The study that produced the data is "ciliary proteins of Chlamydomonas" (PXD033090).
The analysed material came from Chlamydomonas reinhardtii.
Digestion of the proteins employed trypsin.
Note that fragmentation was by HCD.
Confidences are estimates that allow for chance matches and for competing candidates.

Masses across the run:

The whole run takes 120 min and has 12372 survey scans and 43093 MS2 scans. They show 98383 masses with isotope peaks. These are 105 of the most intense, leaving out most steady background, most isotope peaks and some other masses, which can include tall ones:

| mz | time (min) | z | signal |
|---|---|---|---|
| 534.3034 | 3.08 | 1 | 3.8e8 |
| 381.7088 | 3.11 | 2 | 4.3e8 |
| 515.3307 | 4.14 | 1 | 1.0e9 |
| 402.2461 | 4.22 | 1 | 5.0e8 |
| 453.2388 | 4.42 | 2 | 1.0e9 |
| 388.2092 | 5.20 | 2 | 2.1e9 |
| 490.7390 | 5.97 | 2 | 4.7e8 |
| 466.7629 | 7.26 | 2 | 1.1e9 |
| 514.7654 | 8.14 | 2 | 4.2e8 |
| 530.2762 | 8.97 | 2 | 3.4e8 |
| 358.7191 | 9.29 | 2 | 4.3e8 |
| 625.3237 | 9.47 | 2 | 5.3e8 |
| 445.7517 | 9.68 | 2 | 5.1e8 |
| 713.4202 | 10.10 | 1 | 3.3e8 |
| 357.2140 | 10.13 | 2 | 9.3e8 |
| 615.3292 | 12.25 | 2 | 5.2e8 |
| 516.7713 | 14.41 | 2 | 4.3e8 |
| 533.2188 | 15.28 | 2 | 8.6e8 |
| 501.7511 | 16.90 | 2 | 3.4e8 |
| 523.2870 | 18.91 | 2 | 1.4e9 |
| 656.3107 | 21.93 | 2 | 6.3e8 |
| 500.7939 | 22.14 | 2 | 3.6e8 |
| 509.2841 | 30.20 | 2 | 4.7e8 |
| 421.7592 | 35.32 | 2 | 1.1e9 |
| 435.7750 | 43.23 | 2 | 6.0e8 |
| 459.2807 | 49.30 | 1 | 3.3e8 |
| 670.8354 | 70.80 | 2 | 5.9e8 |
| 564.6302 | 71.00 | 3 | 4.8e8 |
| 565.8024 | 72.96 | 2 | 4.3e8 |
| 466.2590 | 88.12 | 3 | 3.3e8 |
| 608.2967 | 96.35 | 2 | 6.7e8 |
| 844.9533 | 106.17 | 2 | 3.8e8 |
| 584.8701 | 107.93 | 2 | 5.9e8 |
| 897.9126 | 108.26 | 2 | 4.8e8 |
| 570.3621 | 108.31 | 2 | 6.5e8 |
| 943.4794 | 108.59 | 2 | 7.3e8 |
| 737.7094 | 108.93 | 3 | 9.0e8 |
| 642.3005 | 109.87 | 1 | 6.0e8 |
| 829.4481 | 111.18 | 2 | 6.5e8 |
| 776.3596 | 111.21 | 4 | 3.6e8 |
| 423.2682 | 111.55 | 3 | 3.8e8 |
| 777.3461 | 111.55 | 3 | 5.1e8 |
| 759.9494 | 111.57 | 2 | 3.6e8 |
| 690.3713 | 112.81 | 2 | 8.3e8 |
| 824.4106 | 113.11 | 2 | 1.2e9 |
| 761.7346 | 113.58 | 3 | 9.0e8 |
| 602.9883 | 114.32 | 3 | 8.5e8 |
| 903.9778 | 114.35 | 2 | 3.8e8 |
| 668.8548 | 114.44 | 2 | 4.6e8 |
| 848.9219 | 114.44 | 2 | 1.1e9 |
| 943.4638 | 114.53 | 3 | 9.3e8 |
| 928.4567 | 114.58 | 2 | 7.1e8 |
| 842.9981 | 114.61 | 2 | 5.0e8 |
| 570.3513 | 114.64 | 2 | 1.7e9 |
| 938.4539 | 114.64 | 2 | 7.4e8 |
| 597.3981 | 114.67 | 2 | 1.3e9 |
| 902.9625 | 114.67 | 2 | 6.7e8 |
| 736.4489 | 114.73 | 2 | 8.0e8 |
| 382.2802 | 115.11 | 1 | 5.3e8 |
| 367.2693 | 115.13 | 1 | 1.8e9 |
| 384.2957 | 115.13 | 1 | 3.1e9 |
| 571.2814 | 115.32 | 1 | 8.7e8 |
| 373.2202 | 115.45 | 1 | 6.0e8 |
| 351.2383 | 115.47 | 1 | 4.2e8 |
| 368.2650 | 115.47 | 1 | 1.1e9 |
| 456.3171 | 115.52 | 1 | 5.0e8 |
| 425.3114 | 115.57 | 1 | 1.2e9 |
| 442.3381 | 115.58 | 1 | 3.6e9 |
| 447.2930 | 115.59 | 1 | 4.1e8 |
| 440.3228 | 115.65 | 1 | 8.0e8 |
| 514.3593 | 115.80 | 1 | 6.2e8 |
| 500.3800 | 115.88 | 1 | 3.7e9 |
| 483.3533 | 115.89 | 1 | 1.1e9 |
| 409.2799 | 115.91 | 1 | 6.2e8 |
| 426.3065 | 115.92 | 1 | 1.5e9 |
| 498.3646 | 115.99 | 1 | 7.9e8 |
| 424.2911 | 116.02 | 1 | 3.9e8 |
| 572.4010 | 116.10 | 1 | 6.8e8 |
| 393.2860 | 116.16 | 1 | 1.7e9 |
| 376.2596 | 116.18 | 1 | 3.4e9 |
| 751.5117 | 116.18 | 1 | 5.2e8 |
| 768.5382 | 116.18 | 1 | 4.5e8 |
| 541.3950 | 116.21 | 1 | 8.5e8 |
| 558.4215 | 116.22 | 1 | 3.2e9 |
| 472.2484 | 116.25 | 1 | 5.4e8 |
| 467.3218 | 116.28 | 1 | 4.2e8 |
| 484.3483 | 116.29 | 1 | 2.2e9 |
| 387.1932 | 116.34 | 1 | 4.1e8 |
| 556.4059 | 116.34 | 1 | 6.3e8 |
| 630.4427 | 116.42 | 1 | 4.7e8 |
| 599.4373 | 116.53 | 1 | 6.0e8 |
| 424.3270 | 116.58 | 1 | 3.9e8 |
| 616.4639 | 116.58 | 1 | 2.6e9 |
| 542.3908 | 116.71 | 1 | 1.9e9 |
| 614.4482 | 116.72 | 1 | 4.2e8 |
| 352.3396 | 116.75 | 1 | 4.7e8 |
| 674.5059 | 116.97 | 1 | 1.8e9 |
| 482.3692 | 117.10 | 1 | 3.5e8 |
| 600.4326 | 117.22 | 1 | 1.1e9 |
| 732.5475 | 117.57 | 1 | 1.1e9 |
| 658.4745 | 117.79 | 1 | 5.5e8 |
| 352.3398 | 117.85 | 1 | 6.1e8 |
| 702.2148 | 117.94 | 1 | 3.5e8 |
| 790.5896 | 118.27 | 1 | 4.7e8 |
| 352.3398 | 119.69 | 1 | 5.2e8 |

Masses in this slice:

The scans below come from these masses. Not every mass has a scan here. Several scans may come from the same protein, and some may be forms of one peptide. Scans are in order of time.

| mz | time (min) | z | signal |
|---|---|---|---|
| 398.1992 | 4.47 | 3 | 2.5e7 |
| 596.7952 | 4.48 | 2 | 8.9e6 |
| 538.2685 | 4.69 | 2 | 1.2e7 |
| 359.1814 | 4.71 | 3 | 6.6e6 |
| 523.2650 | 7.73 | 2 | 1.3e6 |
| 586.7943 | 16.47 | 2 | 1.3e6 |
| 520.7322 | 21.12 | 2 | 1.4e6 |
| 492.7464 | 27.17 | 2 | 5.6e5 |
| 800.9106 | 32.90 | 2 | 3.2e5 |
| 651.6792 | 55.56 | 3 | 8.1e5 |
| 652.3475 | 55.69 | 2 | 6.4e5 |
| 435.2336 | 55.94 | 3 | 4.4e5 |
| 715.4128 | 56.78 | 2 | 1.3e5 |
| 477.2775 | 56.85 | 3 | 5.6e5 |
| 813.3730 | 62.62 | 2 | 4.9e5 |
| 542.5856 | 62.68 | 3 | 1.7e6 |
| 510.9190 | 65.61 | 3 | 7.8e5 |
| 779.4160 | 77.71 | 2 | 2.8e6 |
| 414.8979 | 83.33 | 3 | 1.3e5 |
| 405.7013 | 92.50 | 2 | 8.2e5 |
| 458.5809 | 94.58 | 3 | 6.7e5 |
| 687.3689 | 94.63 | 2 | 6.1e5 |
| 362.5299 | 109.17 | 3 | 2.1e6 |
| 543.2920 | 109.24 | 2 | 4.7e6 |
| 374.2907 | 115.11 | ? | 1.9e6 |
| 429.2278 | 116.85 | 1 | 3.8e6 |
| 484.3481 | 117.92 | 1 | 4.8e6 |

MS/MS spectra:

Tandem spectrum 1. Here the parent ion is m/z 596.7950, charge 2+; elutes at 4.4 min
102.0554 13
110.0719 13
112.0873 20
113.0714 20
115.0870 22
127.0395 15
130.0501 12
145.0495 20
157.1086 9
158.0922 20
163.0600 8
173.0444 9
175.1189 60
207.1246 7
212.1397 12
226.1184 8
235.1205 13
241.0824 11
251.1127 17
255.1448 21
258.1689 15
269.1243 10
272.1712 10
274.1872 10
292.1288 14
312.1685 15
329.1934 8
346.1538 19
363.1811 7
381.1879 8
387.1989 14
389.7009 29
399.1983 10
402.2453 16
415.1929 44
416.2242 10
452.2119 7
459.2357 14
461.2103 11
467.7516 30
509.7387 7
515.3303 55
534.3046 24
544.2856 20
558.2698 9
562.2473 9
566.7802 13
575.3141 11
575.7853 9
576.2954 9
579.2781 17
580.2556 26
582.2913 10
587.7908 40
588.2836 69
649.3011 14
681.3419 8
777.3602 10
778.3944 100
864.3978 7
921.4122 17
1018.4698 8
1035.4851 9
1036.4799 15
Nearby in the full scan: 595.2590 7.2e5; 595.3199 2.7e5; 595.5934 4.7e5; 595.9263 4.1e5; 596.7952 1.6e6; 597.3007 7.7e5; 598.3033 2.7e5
Sequence: [+42.0106]-SERPHQSGPR [0.99]
Source protein: Uncharacterized protein (CHLRE_14g612250v5, A0A2K3CXB9)
Labelled peaks:
778.3944	y7
588.2836	p-NH3^2
175.1189	y1
415.1929	b3
587.7908	p-H2O^2
467.7516	y8^2
389.7009	y7^2
255.1448	y2-NH3
544.2856	y5
112.0873	Imm-R-NH3
158.0922	y1-NH3
921.4122	b8
312.1685	y3-NH3
387.1989	a3
459.2357	y8-NH3^2
649.3011	b5
235.1205	internal PH
110.0719	Imm-H
102.0554	a1
130.0501	b1
461.2103	b8^2
241.0824	b2-H2O
272.1712	y2
416.2242	y4
777.3602	b6
399.1983	y4-NH3
157.1086	y1-H2O
681.3419	y6
381.1879	y7-NH3^2
1018.4698	b9
329.1934	y3
864.3978	b7
207.1246	internal PH-CO
509.7387	b9^2

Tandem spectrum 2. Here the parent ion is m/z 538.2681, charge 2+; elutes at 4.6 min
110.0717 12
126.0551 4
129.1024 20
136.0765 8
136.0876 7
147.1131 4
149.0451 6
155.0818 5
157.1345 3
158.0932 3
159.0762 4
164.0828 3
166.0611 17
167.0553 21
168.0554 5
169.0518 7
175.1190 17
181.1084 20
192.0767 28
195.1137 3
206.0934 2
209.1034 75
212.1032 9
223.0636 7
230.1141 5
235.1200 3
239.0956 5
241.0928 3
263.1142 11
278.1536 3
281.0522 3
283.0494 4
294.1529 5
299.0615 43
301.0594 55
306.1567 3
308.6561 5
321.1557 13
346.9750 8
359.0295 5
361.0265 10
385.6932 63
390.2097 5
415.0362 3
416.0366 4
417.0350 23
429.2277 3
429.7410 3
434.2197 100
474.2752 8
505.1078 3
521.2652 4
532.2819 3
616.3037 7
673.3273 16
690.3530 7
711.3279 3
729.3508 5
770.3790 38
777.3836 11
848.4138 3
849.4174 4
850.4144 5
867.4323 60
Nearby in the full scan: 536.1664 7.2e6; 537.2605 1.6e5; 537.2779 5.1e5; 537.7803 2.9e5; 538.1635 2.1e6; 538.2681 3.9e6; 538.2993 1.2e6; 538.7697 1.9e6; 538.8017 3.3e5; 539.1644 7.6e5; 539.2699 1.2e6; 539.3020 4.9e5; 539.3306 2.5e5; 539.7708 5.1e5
Sequence: AHPPGPEQSR [0.99]
Source protein: Uncharacterized protein (CHLRE_14g612250v5, A0A2K3CXB9)
Labelled peaks:
434.2197	y8^2
209.1034	b2
385.6932	y7^2
867.4323	y8
770.3790	y7
181.1084	a2
175.1190	y1
673.3273	y6
110.0717	Imm-H
616.3037	y5
308.6561	y5^2
850.4144	y8-H2O+i
390.2097	y3
155.0818	internal PG
849.4174	y8-H2O
306.1567	b3
195.1137	internal PP
235.1200	internal HP
158.0932	y1-NH3

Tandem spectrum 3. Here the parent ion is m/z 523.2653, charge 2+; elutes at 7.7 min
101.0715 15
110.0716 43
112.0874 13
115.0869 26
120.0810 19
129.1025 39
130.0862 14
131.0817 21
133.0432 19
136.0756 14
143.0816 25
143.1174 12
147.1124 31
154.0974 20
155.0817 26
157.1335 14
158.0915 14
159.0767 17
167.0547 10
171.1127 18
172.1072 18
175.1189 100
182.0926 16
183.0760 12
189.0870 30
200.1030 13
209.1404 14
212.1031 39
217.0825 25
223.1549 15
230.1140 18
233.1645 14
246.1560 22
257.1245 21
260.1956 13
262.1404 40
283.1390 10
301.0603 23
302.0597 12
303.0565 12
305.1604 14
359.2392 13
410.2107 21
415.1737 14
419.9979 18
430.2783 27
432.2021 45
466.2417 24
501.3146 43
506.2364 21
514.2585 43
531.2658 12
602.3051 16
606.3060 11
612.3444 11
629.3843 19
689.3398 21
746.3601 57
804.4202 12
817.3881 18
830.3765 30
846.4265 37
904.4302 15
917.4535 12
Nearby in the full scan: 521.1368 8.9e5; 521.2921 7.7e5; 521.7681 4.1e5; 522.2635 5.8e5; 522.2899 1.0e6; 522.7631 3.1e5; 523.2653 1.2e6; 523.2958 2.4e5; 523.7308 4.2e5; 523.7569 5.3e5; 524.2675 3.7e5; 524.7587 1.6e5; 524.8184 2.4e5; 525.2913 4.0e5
Sequence: QAGC[+57.0215]QAALAR [0.99]
Source protein: Importin subunit alpha (CHLRE_04g224650v5, A0A2K3DUH7)
Labelled peaks:
175.1189	y1
514.2585	p-H2O^2
501.3146	y5
846.4265	y8
430.2783	y4
246.1560	y2
257.1245	b3
133.0432	Imm-C(cam)
172.1072	a2
182.0926	b2-H2O
101.0715	a1
158.0915	y1-NH3
112.0874	Imm-R-NH3
200.1030	b2
359.2392	y3
917.4535	y9
183.0760	b2-NH3
612.3444	y6-NH3

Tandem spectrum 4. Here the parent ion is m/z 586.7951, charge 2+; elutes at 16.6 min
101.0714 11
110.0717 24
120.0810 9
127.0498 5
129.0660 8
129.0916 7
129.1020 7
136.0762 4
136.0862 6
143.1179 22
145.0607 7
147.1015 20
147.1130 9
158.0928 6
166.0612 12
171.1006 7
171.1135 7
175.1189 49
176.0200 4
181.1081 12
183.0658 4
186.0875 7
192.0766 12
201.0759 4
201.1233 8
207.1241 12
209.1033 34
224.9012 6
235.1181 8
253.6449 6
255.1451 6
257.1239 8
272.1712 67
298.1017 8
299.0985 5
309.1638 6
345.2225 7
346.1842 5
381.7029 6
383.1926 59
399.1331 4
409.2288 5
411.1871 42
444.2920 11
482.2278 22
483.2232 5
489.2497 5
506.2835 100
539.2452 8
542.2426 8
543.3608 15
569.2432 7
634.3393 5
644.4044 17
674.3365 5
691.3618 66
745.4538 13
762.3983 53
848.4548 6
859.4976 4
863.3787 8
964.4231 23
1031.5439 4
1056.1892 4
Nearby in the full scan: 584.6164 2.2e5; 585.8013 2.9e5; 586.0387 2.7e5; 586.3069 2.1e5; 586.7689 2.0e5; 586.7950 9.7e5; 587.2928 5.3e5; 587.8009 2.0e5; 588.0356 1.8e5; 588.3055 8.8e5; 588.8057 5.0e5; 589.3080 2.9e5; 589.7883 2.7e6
Sequence: [-17.0265]-QEGLAGQPHPR [0.99]
Source protein: Uncharacterized protein (CHLRE_14g612250v5, A0A2K3CXB9)
Labelled peaks:
506.2835	y4
272.1712	y2
691.3618	y6
383.1926	a4
762.3983	y7
175.1189	y1
411.1871	b4
110.0717	Imm-H
482.2278	b5
143.1179	internal GL-CO
207.1241	internal PH-CO
101.0714	Imm-Q
129.0660	internal AG
257.1239	internal AGQ
539.2452	b6
235.1181	internal PH
298.1017	b3
171.1135	internal GL
186.0875	internal GQ
309.1638	y5-NH3^2
255.1451	y2-NH3
158.0928	y1-NH3
381.7029	y7^2
409.2288	y3
489.2497	y4-NH3
346.1842	y6^2
674.3365	y6-NH3
634.3393	y5

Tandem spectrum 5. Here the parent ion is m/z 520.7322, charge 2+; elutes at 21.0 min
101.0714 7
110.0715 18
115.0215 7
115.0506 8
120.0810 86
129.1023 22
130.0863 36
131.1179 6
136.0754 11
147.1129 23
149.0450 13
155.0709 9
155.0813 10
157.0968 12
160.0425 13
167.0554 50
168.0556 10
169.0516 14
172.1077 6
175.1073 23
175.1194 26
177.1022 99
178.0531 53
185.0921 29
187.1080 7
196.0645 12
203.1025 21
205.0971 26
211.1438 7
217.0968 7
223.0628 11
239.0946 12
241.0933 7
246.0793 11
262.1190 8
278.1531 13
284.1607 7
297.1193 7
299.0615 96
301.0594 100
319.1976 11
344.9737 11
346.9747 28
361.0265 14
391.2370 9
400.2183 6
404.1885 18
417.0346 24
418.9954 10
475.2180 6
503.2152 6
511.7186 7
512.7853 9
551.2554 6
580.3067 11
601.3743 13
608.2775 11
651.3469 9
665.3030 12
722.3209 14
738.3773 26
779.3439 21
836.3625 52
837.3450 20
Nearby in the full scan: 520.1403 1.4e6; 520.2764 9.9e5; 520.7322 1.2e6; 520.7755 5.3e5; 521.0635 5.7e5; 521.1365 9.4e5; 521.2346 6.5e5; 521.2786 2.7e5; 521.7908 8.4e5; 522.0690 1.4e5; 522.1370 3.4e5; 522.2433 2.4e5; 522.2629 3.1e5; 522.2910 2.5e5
Sequence: GFGGGGGFGGDR [0.99]
Source protein: Uncharacterized protein (CHLRE_16g688050v5, A0A2K3CUK8)
Labelled peaks:
177.1022	a2
120.0810	Imm-F
836.3625	y10
175.1194	y1
205.0971	b2
779.3439	y9
404.1885	y4
722.3209	y8
665.3030	y7
608.2775	y6
262.1190	b3
551.2554	y5

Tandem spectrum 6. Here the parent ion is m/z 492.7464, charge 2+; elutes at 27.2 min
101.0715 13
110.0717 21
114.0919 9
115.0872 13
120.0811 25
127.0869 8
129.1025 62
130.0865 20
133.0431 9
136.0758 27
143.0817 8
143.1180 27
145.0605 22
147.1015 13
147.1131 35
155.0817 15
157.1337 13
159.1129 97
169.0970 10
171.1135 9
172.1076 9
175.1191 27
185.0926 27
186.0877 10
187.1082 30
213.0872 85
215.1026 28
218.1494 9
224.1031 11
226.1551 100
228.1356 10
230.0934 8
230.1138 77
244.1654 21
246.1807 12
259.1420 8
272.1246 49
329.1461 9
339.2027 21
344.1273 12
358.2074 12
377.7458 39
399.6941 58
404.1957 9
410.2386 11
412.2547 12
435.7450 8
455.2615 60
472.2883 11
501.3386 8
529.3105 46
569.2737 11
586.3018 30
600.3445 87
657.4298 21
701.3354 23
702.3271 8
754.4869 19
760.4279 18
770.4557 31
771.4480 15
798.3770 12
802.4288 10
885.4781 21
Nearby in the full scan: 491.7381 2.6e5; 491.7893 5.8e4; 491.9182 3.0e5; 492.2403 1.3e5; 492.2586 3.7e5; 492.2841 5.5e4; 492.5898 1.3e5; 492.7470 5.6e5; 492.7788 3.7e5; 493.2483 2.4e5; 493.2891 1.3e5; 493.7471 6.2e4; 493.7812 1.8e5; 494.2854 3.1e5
Sequence: SVPDMPKPN [0.99]
Source protein: Uncharacterized protein (CHLRE_14g612250v5, A0A2K3CXB9)
Labelled peaks:
159.1129	a2
213.0872	y2-NH3
230.1138	y2
455.2615	y4
399.6941	y7^2
586.3018	y5
187.1082	b2
701.3354	y6
344.1273	internal PDM
358.2074	y3
798.3770	y7
569.2737	y5-NH3
169.0970	b2-H2O
228.1356	y4^2

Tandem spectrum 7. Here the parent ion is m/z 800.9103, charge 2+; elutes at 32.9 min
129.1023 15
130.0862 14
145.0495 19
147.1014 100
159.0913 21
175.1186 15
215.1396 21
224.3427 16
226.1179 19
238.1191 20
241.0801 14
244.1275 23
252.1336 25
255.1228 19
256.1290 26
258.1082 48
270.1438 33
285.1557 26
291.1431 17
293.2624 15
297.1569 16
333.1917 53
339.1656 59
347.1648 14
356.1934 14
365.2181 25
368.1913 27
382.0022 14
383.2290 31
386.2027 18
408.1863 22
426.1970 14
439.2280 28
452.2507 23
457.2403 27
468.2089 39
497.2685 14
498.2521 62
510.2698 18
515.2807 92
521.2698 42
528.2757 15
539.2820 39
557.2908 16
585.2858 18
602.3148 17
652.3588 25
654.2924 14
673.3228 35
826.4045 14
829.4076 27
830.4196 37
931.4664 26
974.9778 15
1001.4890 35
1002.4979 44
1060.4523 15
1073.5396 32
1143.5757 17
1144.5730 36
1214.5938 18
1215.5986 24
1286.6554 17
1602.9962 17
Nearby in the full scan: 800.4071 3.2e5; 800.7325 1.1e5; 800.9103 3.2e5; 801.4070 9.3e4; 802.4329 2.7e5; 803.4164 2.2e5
Sequence: ATAAAAAAATGVGPEASGR as its M+1 isotope [0.90]
Source protein: AAA+ ATPase domain-containing protein (CHLRE_06g265950v5, A0A2K3DN16)
Labelled peaks:
1002.4979	y11+i
1144.5730	y13+i
1001.4890	y11
673.3228	y7
439.2280	b6-H2O
457.2403	b6
829.4076	y9
368.1913	b5-H2O
1215.5986	y14+i
244.1275	b3
226.1179	b3-H2O
510.2698	b7-H2O
386.2027	b5
1214.5938	y14
1143.5757	y13
297.1569	b4-H2O
175.1186	y1
528.2757	b7

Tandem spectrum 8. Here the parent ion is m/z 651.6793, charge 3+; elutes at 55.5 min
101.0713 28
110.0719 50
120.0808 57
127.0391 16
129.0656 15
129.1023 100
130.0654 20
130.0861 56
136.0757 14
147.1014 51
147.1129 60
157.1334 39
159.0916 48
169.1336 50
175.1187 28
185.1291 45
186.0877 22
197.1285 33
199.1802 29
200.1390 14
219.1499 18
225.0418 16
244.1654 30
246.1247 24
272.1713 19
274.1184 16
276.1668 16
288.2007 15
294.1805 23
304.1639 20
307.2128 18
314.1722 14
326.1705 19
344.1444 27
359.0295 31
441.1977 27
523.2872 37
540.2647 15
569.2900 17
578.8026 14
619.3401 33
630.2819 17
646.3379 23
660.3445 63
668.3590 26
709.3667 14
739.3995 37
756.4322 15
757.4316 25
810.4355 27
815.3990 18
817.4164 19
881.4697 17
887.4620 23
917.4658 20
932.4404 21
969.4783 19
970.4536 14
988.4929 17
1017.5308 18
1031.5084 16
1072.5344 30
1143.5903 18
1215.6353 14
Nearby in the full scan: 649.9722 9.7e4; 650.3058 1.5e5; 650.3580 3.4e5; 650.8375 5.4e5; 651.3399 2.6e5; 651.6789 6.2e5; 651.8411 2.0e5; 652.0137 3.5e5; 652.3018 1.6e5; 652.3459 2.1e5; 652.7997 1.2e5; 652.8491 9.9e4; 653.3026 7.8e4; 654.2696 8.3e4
Sequence: KPVEDVAAAGQNLHGATFK [0.99]
Source protein: Uncharacterized protein (CHLRE_14g612250v5, A0A2K3CXB9)
Labelled peaks:
129.1023	y1-H2O
660.3445	y6
147.1129	y1
120.0808	Imm-F
130.0861	y1-NH3
110.0719	Imm-H
523.2872	y5
739.3995	b7
1072.5344	y10
101.0713	Imm-Q
810.4355	b8
441.1977	internal PVED
344.1444	internal VED
668.3590	b6
887.4620	y8
294.1805	y2
326.1705	b6-NH3^2
307.2128	b3-H2O
1143.5903	y11
881.4697	b9
569.2900	b5
540.2647	internal PVEDV

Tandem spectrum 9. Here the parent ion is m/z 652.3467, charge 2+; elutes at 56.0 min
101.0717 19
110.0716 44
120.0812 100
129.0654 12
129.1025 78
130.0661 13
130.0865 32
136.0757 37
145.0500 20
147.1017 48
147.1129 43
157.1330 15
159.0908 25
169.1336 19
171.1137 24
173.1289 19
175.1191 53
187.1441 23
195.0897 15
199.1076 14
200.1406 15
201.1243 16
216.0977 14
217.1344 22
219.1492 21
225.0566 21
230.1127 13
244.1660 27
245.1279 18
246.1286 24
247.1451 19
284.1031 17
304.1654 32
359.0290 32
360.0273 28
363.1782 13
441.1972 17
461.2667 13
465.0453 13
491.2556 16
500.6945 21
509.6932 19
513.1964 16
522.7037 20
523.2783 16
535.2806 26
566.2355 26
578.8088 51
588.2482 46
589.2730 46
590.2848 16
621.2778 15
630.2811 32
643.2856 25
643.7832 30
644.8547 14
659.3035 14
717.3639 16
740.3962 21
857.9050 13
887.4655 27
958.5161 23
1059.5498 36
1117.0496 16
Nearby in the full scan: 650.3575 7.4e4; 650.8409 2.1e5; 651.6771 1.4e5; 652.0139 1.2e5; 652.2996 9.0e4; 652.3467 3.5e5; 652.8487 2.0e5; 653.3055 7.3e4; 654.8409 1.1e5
Sequence: FPTAGLKPEGMR [0.99]
Source protein: ABC transporter domain-containing protein (CHLRE_01g034950v5, A0A2K3E754)
Labelled peaks:
120.0812	Imm-F
175.1191	y1
578.8088	y11^2
589.2730	y5
1059.5498	y10
887.4655	y8
958.5161	y9
217.1344	a2
245.1279	b2
717.3639	y6
491.2556	b10-NH3^2
230.1127	internal TAG
363.1782	y3

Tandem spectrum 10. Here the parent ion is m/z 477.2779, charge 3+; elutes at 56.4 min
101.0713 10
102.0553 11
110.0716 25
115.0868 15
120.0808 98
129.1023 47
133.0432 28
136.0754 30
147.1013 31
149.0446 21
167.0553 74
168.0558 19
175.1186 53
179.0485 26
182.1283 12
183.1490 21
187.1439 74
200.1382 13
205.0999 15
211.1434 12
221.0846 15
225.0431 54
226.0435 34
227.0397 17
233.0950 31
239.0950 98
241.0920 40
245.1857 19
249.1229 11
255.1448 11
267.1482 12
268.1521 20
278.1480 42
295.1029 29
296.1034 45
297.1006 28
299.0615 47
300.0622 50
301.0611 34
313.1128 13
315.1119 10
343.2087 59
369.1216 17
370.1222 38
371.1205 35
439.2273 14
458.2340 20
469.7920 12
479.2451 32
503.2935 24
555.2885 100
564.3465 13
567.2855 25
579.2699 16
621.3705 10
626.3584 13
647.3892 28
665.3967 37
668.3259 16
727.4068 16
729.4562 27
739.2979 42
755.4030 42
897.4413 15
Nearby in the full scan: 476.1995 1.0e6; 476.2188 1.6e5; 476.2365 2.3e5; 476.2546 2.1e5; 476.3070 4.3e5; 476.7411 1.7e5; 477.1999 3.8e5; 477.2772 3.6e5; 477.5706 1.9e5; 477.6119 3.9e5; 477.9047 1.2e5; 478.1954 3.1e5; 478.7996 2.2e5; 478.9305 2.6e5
Sequence: KPLPAGTPLPDAPR [0.90]
Source protein: Uncharacterized protein (CHLRE_14g612250v5, A0A2K3CXB9)
Labelled peaks:
555.2885	y5
343.2087	y3
175.1186	y1
278.1480	y5^2
665.3967	b7
647.3892	b7-H2O
458.2340	y4
564.3465	b6
255.1448	y2-NH3

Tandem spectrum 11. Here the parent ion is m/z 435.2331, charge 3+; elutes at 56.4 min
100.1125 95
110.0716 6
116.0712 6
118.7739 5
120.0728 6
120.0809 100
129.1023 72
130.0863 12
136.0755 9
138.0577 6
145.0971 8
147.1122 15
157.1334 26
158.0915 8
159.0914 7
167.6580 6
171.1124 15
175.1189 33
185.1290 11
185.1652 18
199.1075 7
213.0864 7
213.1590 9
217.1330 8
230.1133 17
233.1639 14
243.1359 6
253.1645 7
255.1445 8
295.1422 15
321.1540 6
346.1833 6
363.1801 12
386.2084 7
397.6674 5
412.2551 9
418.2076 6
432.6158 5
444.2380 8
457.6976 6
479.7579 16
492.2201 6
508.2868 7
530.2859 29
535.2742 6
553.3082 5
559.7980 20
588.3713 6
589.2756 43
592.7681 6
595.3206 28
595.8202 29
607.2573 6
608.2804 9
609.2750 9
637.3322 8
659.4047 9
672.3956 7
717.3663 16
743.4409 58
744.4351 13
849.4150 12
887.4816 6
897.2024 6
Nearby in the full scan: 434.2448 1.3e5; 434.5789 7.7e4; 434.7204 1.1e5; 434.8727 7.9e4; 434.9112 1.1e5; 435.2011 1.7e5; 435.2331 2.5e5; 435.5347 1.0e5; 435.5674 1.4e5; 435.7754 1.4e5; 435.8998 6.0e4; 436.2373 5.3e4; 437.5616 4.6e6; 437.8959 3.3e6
The same neutral mass as scan 9, in a different charge state and at about the same time. Recurring here: scan 9's y1, y3, y5, y6 and y8.
Sequence: FPTAGLKPEGMR [0.99]
Source protein: ABC transporter domain-containing protein (CHLRE_01g034950v5, A0A2K3E754)
Labelled peaks:
120.0809	Imm-F
589.2756	y5
175.1189	y1
530.2859	y10^2
230.1133	internal TAG
479.7579	y9^2
717.3663	y6
295.1422	y5^2
363.1801	y3
444.2380	y8^2
158.0915	y1-NH3
217.1330	a2
386.2084	y11^3
887.4816	y8
492.2201	y4

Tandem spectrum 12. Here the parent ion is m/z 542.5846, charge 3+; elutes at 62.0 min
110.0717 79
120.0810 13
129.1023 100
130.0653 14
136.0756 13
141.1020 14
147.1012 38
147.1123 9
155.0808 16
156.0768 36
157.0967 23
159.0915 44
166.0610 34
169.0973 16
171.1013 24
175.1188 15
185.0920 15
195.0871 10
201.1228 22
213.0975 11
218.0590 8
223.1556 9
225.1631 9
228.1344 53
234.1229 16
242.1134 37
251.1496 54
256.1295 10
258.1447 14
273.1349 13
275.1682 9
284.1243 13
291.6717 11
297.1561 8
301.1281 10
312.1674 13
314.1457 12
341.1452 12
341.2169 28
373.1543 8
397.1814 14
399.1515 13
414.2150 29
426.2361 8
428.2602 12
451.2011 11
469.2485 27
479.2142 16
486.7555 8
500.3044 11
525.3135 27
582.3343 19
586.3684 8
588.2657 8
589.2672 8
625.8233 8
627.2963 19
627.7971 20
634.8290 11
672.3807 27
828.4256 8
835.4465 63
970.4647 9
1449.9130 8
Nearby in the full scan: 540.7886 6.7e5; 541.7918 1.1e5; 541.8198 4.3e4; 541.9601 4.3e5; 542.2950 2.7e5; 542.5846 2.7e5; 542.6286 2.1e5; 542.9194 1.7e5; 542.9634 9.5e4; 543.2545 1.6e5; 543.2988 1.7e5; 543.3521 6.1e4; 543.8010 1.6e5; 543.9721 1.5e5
Sequence: SPGMPADDSWLGHQK [0.99]
Source protein: Uncharacterized protein (CHLRE_14g612250v5, A0A2K3CXB9)
Labelled peaks:
129.1023	y1-H2O
110.0717	Imm-H
159.0915	Imm-W
242.1134	b3
469.2485	y4
157.0967	a2
627.7971	y11^2+i
582.3343	y5
627.2963	y11^2
185.0920	b2
258.1447	y2-NH3
399.1515	internal PADD
284.1243	internal PAD
291.6717	y5^2
275.1682	y2
147.1123	y1
970.4647	y8
373.1543	b4

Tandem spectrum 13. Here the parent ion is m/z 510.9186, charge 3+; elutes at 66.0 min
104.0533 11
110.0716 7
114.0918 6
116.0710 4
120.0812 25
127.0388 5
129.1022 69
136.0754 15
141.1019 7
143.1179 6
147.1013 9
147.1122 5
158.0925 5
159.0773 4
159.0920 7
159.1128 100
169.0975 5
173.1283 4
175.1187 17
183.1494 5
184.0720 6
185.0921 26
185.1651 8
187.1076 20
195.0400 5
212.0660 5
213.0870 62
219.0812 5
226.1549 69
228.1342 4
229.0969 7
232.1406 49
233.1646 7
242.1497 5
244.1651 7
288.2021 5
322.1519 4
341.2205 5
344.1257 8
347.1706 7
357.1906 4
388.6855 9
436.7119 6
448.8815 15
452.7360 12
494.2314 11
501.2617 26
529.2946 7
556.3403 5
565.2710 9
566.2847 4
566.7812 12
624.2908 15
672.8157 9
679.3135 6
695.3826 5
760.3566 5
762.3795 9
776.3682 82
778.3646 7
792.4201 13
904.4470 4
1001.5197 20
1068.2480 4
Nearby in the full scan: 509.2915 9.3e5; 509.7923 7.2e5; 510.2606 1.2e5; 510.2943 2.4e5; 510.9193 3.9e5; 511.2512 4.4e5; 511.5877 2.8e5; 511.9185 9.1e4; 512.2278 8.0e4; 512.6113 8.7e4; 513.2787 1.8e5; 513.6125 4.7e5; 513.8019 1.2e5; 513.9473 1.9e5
Relative to scan 6, this peptide measures about 546.26 Da heavier. The peaks in common include scan 6's b2. Shifted by that mass, divided by the ion's charge: scan 6's y2 to 776.3682 (y7 here), y4 to 1001.5197 (y9 here), y4^2 to 501.2617 (y9^2 here), y7^2 to 672.8157 (y12^2 here).
Sequence: SVPDMPKPNAFDGR [0.99]
Source protein: Uncharacterized protein (CHLRE_14g612250v5, A0A2K3CXB9)
Labelled peaks:
159.1128	a2
776.3682	y7
226.1549	internal PK
213.0870	internal PD
232.1406	y2
501.2617	y9^2
185.0921	internal PD-CO
120.0812	Imm-F
187.1076	b2
1001.5197	y9
175.1187	y1
624.2908	y11^2
448.8815	y12^3
566.7812	y10^2
452.7360	y8^2
494.2314	y4
104.0533	Imm-M
672.8157	y12^2
565.2710	y5
388.6855	y7^2
344.1257	internal PDM
347.1706	y3
679.3135	y6
169.0975	b2-H2O
158.0925	y1-NH3

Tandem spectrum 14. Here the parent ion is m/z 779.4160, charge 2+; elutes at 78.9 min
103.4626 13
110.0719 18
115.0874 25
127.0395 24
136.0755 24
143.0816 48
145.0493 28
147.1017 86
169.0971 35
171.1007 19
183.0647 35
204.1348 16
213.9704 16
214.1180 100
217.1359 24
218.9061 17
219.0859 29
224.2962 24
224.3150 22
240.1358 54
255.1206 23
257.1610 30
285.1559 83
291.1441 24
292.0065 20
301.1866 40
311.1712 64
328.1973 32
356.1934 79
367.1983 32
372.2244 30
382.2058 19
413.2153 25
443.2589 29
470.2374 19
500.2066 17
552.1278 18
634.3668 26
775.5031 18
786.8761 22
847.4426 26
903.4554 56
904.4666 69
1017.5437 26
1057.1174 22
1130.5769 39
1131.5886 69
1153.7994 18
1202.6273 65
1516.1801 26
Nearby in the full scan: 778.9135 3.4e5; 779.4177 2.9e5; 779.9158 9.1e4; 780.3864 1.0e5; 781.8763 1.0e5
Sequence: AAAAAAGGLGGFAGAAAGPK as its M+1 isotope [0.90]
Source protein: Cilia- and flagella-associated protein 44 (CFAP44, A8J1V4)
Labelled peaks:
214.1180	b3
285.1559	b4
356.1934	b5
904.4666	y11+i
1131.5886	y14+i
903.4554	y11
143.0816	b2
301.1866	y3
1130.5769	y14
328.1973	a5
257.1610	a4
372.2244	y4
443.2589	y5
115.0874	a2

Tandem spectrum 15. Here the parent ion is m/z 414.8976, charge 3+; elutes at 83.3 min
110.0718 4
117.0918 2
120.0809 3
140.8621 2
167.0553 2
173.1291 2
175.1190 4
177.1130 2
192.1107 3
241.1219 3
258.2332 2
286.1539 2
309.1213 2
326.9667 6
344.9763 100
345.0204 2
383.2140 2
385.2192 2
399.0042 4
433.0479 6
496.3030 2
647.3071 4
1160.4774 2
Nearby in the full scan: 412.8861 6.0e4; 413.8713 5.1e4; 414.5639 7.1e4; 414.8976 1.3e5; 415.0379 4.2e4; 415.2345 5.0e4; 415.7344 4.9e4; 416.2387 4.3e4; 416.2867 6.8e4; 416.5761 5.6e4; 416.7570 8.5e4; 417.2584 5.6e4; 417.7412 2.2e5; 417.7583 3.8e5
Sequence: RDLFDVLHAR as its M+1 isotope [0.90]
Source protein: Uncharacterized protein (CHLRE_14g612250v5, A0A2K3CXB9)
Labelled peaks:
175.1190	y1
110.0718	Imm-H
120.0809	Imm-F
192.1107	y3^2
383.2140	y3
496.3030	y4
385.2192	b3

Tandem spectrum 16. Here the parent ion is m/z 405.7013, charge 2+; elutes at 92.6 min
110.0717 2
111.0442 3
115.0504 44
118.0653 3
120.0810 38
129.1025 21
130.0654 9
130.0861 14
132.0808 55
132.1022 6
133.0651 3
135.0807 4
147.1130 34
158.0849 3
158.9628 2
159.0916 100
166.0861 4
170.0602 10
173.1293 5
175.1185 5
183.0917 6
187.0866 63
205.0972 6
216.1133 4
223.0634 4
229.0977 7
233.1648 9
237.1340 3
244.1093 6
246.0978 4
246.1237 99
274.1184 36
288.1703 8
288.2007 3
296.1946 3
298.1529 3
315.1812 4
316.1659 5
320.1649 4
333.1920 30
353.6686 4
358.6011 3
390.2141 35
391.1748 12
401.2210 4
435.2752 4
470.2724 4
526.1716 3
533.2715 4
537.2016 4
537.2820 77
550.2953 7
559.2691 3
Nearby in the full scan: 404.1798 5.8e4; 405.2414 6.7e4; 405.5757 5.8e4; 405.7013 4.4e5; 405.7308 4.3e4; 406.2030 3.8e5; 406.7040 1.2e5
Sequence: no reliable match

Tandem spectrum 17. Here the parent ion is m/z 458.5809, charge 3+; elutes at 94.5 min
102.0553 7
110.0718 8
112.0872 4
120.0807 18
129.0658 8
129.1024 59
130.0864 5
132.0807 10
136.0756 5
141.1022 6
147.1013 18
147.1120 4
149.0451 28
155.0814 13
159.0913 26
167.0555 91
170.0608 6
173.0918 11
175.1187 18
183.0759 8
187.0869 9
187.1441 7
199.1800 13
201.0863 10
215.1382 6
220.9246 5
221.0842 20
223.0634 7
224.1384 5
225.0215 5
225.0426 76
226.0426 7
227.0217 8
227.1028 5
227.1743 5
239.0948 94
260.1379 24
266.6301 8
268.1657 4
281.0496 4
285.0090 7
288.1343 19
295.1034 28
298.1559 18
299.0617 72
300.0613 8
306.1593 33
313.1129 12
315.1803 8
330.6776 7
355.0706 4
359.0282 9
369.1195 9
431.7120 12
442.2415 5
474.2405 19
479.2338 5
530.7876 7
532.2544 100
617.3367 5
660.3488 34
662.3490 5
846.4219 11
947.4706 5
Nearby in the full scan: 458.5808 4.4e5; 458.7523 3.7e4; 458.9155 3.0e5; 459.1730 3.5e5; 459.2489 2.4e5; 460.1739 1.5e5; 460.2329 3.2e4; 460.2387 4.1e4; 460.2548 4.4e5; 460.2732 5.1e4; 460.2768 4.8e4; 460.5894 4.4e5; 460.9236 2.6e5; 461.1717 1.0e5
Sequence: EALLTWKPEMR [0.99]
Source protein: Uncharacterized protein (CHLRE_14g612250v5, A0A2K3CXB9)
Labelled peaks:
532.2544	y4
660.3488	y5
306.1593	y2
159.0913	Imm-W
474.2405	y7^2
175.1187	y1
846.4219	y6
173.0918	a2
201.0863	b2
183.0759	b2-H2O
266.6301	y4^2
102.0553	a1
530.7876	y8^2
330.6776	y5^2
947.4706	y7
112.0872	Imm-R-NH3

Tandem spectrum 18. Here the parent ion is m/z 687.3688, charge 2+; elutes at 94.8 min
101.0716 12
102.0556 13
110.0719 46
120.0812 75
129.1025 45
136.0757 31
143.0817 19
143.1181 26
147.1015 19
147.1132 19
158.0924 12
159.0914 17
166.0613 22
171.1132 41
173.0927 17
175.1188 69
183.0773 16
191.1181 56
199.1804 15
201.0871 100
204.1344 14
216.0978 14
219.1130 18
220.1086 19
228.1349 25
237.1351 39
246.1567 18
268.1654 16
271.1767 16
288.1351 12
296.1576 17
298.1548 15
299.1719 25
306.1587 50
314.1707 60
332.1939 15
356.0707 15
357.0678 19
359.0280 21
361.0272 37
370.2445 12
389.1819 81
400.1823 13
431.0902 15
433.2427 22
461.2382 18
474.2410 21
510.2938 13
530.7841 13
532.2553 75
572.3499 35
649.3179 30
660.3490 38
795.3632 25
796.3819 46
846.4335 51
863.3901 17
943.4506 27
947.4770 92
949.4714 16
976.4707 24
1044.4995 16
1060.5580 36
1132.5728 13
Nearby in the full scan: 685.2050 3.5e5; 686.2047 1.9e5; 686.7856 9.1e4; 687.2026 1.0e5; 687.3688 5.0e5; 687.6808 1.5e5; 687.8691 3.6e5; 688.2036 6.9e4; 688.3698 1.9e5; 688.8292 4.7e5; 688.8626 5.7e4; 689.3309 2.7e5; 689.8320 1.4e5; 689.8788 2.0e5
The same neutral mass as scan 17, in a different charge state and at about the same time. The peaks in common include scan 17's y1, y2, y4, y5, y6, y7, y7^2 and y8^2.
Sequence: EALLTWKPEMR [0.99]
Source protein: Uncharacterized protein (CHLRE_14g612250v5, A0A2K3CXB9)
Labelled peaks:
201.0871	b2
947.4770	y7
532.2553	y4
175.1188	y1
314.1707	b3
846.4335	y6
306.1587	y2
660.3490	y5
1060.5580	y8
474.2410	y7^2
296.1576	b3-H2O
173.0927	a2
159.0914	Imm-W
183.0773	b2-H2O
510.2938	b5-H2O
102.0556	a1
530.7841	y8^2
158.0924	y1-NH3

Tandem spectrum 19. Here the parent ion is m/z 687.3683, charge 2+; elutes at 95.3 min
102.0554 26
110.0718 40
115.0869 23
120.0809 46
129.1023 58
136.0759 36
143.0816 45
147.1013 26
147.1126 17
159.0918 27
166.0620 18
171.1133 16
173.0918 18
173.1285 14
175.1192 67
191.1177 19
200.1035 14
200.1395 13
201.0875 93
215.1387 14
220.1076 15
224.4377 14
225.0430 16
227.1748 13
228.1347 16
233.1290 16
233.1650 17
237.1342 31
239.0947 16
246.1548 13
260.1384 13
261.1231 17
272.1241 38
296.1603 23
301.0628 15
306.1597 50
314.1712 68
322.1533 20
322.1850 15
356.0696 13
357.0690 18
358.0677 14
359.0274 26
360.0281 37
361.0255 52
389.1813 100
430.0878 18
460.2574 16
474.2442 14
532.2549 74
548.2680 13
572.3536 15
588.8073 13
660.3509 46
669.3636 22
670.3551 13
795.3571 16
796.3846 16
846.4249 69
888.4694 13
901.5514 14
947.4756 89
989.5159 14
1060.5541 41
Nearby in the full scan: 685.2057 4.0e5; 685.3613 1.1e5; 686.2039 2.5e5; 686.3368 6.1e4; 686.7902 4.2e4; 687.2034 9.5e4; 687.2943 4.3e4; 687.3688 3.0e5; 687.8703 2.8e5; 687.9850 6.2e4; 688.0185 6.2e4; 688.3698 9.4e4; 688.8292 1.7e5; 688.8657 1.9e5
The same precursor as scan 18. Shared peaks include scan 18's y1, y2, y4, y5, y6, y7, y7^2 and y8.
Sequence: EALLTWKPEMR [0.99]
Source protein: Uncharacterized protein (CHLRE_14g612250v5, A0A2K3CXB9)
Labelled peaks:
201.0875	b2
947.4756	y7
532.2549	y4
846.4249	y6
314.1712	b3
175.1192	y1
306.1597	y2
660.3509	y5
1060.5541	y8
159.0918	Imm-W
102.0554	a1
296.1603	b3-H2O
173.0918	a2
474.2442	y7^2

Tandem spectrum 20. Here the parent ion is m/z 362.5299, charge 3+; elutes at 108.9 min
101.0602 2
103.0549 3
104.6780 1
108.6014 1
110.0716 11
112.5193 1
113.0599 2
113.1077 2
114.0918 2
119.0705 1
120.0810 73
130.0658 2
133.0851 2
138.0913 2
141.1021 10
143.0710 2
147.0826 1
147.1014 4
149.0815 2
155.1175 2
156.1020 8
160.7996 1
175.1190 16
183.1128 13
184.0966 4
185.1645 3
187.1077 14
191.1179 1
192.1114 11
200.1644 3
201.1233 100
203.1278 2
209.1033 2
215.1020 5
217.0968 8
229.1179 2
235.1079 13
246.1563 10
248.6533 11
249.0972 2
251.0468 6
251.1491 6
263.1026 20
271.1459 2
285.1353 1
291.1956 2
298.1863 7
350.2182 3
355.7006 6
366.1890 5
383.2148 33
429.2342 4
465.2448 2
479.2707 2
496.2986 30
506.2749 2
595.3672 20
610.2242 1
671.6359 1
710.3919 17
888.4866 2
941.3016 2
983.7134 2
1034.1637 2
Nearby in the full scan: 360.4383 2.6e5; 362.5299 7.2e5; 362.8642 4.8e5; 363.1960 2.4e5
Sequence: DLFDVLHAR [0.99]
Source protein: Uncharacterized protein (CHLRE_14g612250v5, A0A2K3CXB9)
Labelled peaks:
201.1233	a2
120.0810	Imm-F
383.2148	y3
496.2986	y4
263.1026	internal FD
595.3672	y5
710.3919	y6
175.1190	y1
187.1077	internal DV-CO
235.1079	internal FD-CO
248.6533	y4^2
110.0716	Imm-H
192.1114	y3^2
246.1563	y2
298.1863	y5^2
251.1491	internal LH
355.7006	y6^2
366.1890	y3-NH3
215.1020	internal DV
429.2342	y7^2
350.2182	internal VLH
209.1033	internal HA
479.2707	y4-NH3
465.2448	internal DVLH
229.1179	b2

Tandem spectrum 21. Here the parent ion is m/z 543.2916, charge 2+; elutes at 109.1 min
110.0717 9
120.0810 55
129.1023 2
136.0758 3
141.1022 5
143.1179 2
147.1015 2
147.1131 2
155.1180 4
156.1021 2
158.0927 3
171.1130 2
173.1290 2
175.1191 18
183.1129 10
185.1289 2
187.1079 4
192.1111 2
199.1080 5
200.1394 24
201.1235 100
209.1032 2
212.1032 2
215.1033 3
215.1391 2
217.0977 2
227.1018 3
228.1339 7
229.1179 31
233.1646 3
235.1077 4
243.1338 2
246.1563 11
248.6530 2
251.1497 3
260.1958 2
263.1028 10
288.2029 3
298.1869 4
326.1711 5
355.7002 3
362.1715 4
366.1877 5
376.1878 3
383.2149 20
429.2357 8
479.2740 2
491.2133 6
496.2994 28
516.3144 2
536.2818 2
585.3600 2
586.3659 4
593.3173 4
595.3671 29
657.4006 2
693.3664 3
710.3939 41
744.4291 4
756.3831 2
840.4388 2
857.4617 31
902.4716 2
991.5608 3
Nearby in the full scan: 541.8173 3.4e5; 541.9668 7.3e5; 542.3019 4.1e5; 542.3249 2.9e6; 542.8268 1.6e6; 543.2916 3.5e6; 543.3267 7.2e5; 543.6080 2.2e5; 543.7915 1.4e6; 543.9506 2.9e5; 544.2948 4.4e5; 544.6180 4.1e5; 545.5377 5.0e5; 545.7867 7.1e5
The same neutral mass as scan 20, in a different charge state and at about the same time. The peaks in common include scan 20's y3, y4, y4^2, y5, y5^2, y6, y6^2 and y7^2.
Sequence: DLFDVLHAR [0.99]
Source protein: Uncharacterized protein (CHLRE_14g612250v5, A0A2K3CXB9)
Labelled peaks:
201.1235	a2
120.0810	Imm-F
710.3939	y6
229.1179	b2
857.4617	y7
595.3671	y5
496.2994	y4
383.2149	y3
175.1191	y1
246.1563	y2
263.1028	internal FD
110.0717	Imm-H
429.2357	y7^2
491.2133	b4
366.1877	y3-NH3
235.1077	internal FD-CO
362.1715	internal FDV
298.1869	y5^2
187.1079	internal DV-CO
251.1497	internal LH
355.7002	y6^2
376.1878	b3
693.3664	y6-NH3
215.1033	internal DV
158.0927	y1-NH3
248.6530	y4^2
479.2740	y4-NH3
209.1032	internal HA

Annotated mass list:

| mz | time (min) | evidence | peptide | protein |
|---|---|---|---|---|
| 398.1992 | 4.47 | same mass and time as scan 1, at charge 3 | [+42.0106]-SERPHQSGPR | Uncharacterized protein (A0A2K3CXB9) |
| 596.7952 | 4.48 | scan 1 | [+42.0106]-SERPHQSGPR | Uncharacterized protein (A0A2K3CXB9) |
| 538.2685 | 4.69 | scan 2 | AHPPGPEQSR | Uncharacterized protein (A0A2K3CXB9) |
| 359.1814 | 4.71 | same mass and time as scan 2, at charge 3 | AHPPGPEQSR | Uncharacterized protein (A0A2K3CXB9) |
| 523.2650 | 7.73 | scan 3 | QAGC[+57.0215]QAALAR | Importin subunit alpha (A0A2K3DUH7) |
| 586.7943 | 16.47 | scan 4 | [-17.0265]-QEGLAGQPHPR | Uncharacterized protein (A0A2K3CXB9) |
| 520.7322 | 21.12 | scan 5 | GFGGGGGFGGDR | Uncharacterized protein (A0A2K3CUK8) |
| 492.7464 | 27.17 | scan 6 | SVPDMPKPN | Uncharacterized protein (A0A2K3CXB9) |
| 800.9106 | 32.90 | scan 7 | ATAAAAAAATGVGPEASGR as its M+1 isotope | AAA+ ATPase domain-containing protein (A0A2K3DN16) |
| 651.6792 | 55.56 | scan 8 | KPVEDVAAAGQNLHGATFK | Uncharacterized protein (A0A2K3CXB9) |
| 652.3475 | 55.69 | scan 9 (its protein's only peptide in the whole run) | FPTAGLKPEGMR | ABC transporter domain-containing protein (A0A2K3E754) (rests on one peptide) |
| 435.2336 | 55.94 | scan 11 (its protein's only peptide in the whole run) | FPTAGLKPEGMR | ABC transporter domain-containing protein (A0A2K3E754) (rests on one peptide) |
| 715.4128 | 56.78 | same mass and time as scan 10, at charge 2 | KPLPAGTPLPDAPR | Uncharacterized protein (A0A2K3CXB9) |
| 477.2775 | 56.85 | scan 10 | KPLPAGTPLPDAPR | Uncharacterized protein (A0A2K3CXB9) |
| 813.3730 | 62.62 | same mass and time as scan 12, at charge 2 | SPGMPADDSWLGHQK | Uncharacterized protein (A0A2K3CXB9) |
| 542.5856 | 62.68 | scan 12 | SPGMPADDSWLGHQK | Uncharacterized protein (A0A2K3CXB9) |
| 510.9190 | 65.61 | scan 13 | SVPDMPKPNAFDGR | Uncharacterized protein (A0A2K3CXB9) |
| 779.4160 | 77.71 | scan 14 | AAAAAAGGLGGFAGAAAGPK as its M+1 isotope | CFAP44 |
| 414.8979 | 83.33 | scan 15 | RDLFDVLHAR as its M+1 isotope | Uncharacterized protein (A0A2K3CXB9) |
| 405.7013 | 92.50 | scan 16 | unassigned | - |
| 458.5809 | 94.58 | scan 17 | EALLTWKPEMR | Uncharacterized protein (A0A2K3CXB9) |
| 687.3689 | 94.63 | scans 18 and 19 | EALLTWKPEMR | Uncharacterized protein (A0A2K3CXB9) |
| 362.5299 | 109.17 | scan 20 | DLFDVLHAR | Uncharacterized protein (A0A2K3CXB9) |
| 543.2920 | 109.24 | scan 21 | DLFDVLHAR | Uncharacterized protein (A0A2K3CXB9) |
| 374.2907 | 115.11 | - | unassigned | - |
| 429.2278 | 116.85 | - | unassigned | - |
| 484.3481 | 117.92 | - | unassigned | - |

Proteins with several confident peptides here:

- Scans 1, 2, 4, 6, 8, 10, 12, 13, 15, 17, 18, 19, 20 and 21: 11 peptides of Uncharacterized protein (CHLRE_14g612250v5, A0A2K3CXB9). These scans cover residues 2-11, 95-105, 171-195, 203-212, 259-290, 325-338 and 384-394 of its 421 residues.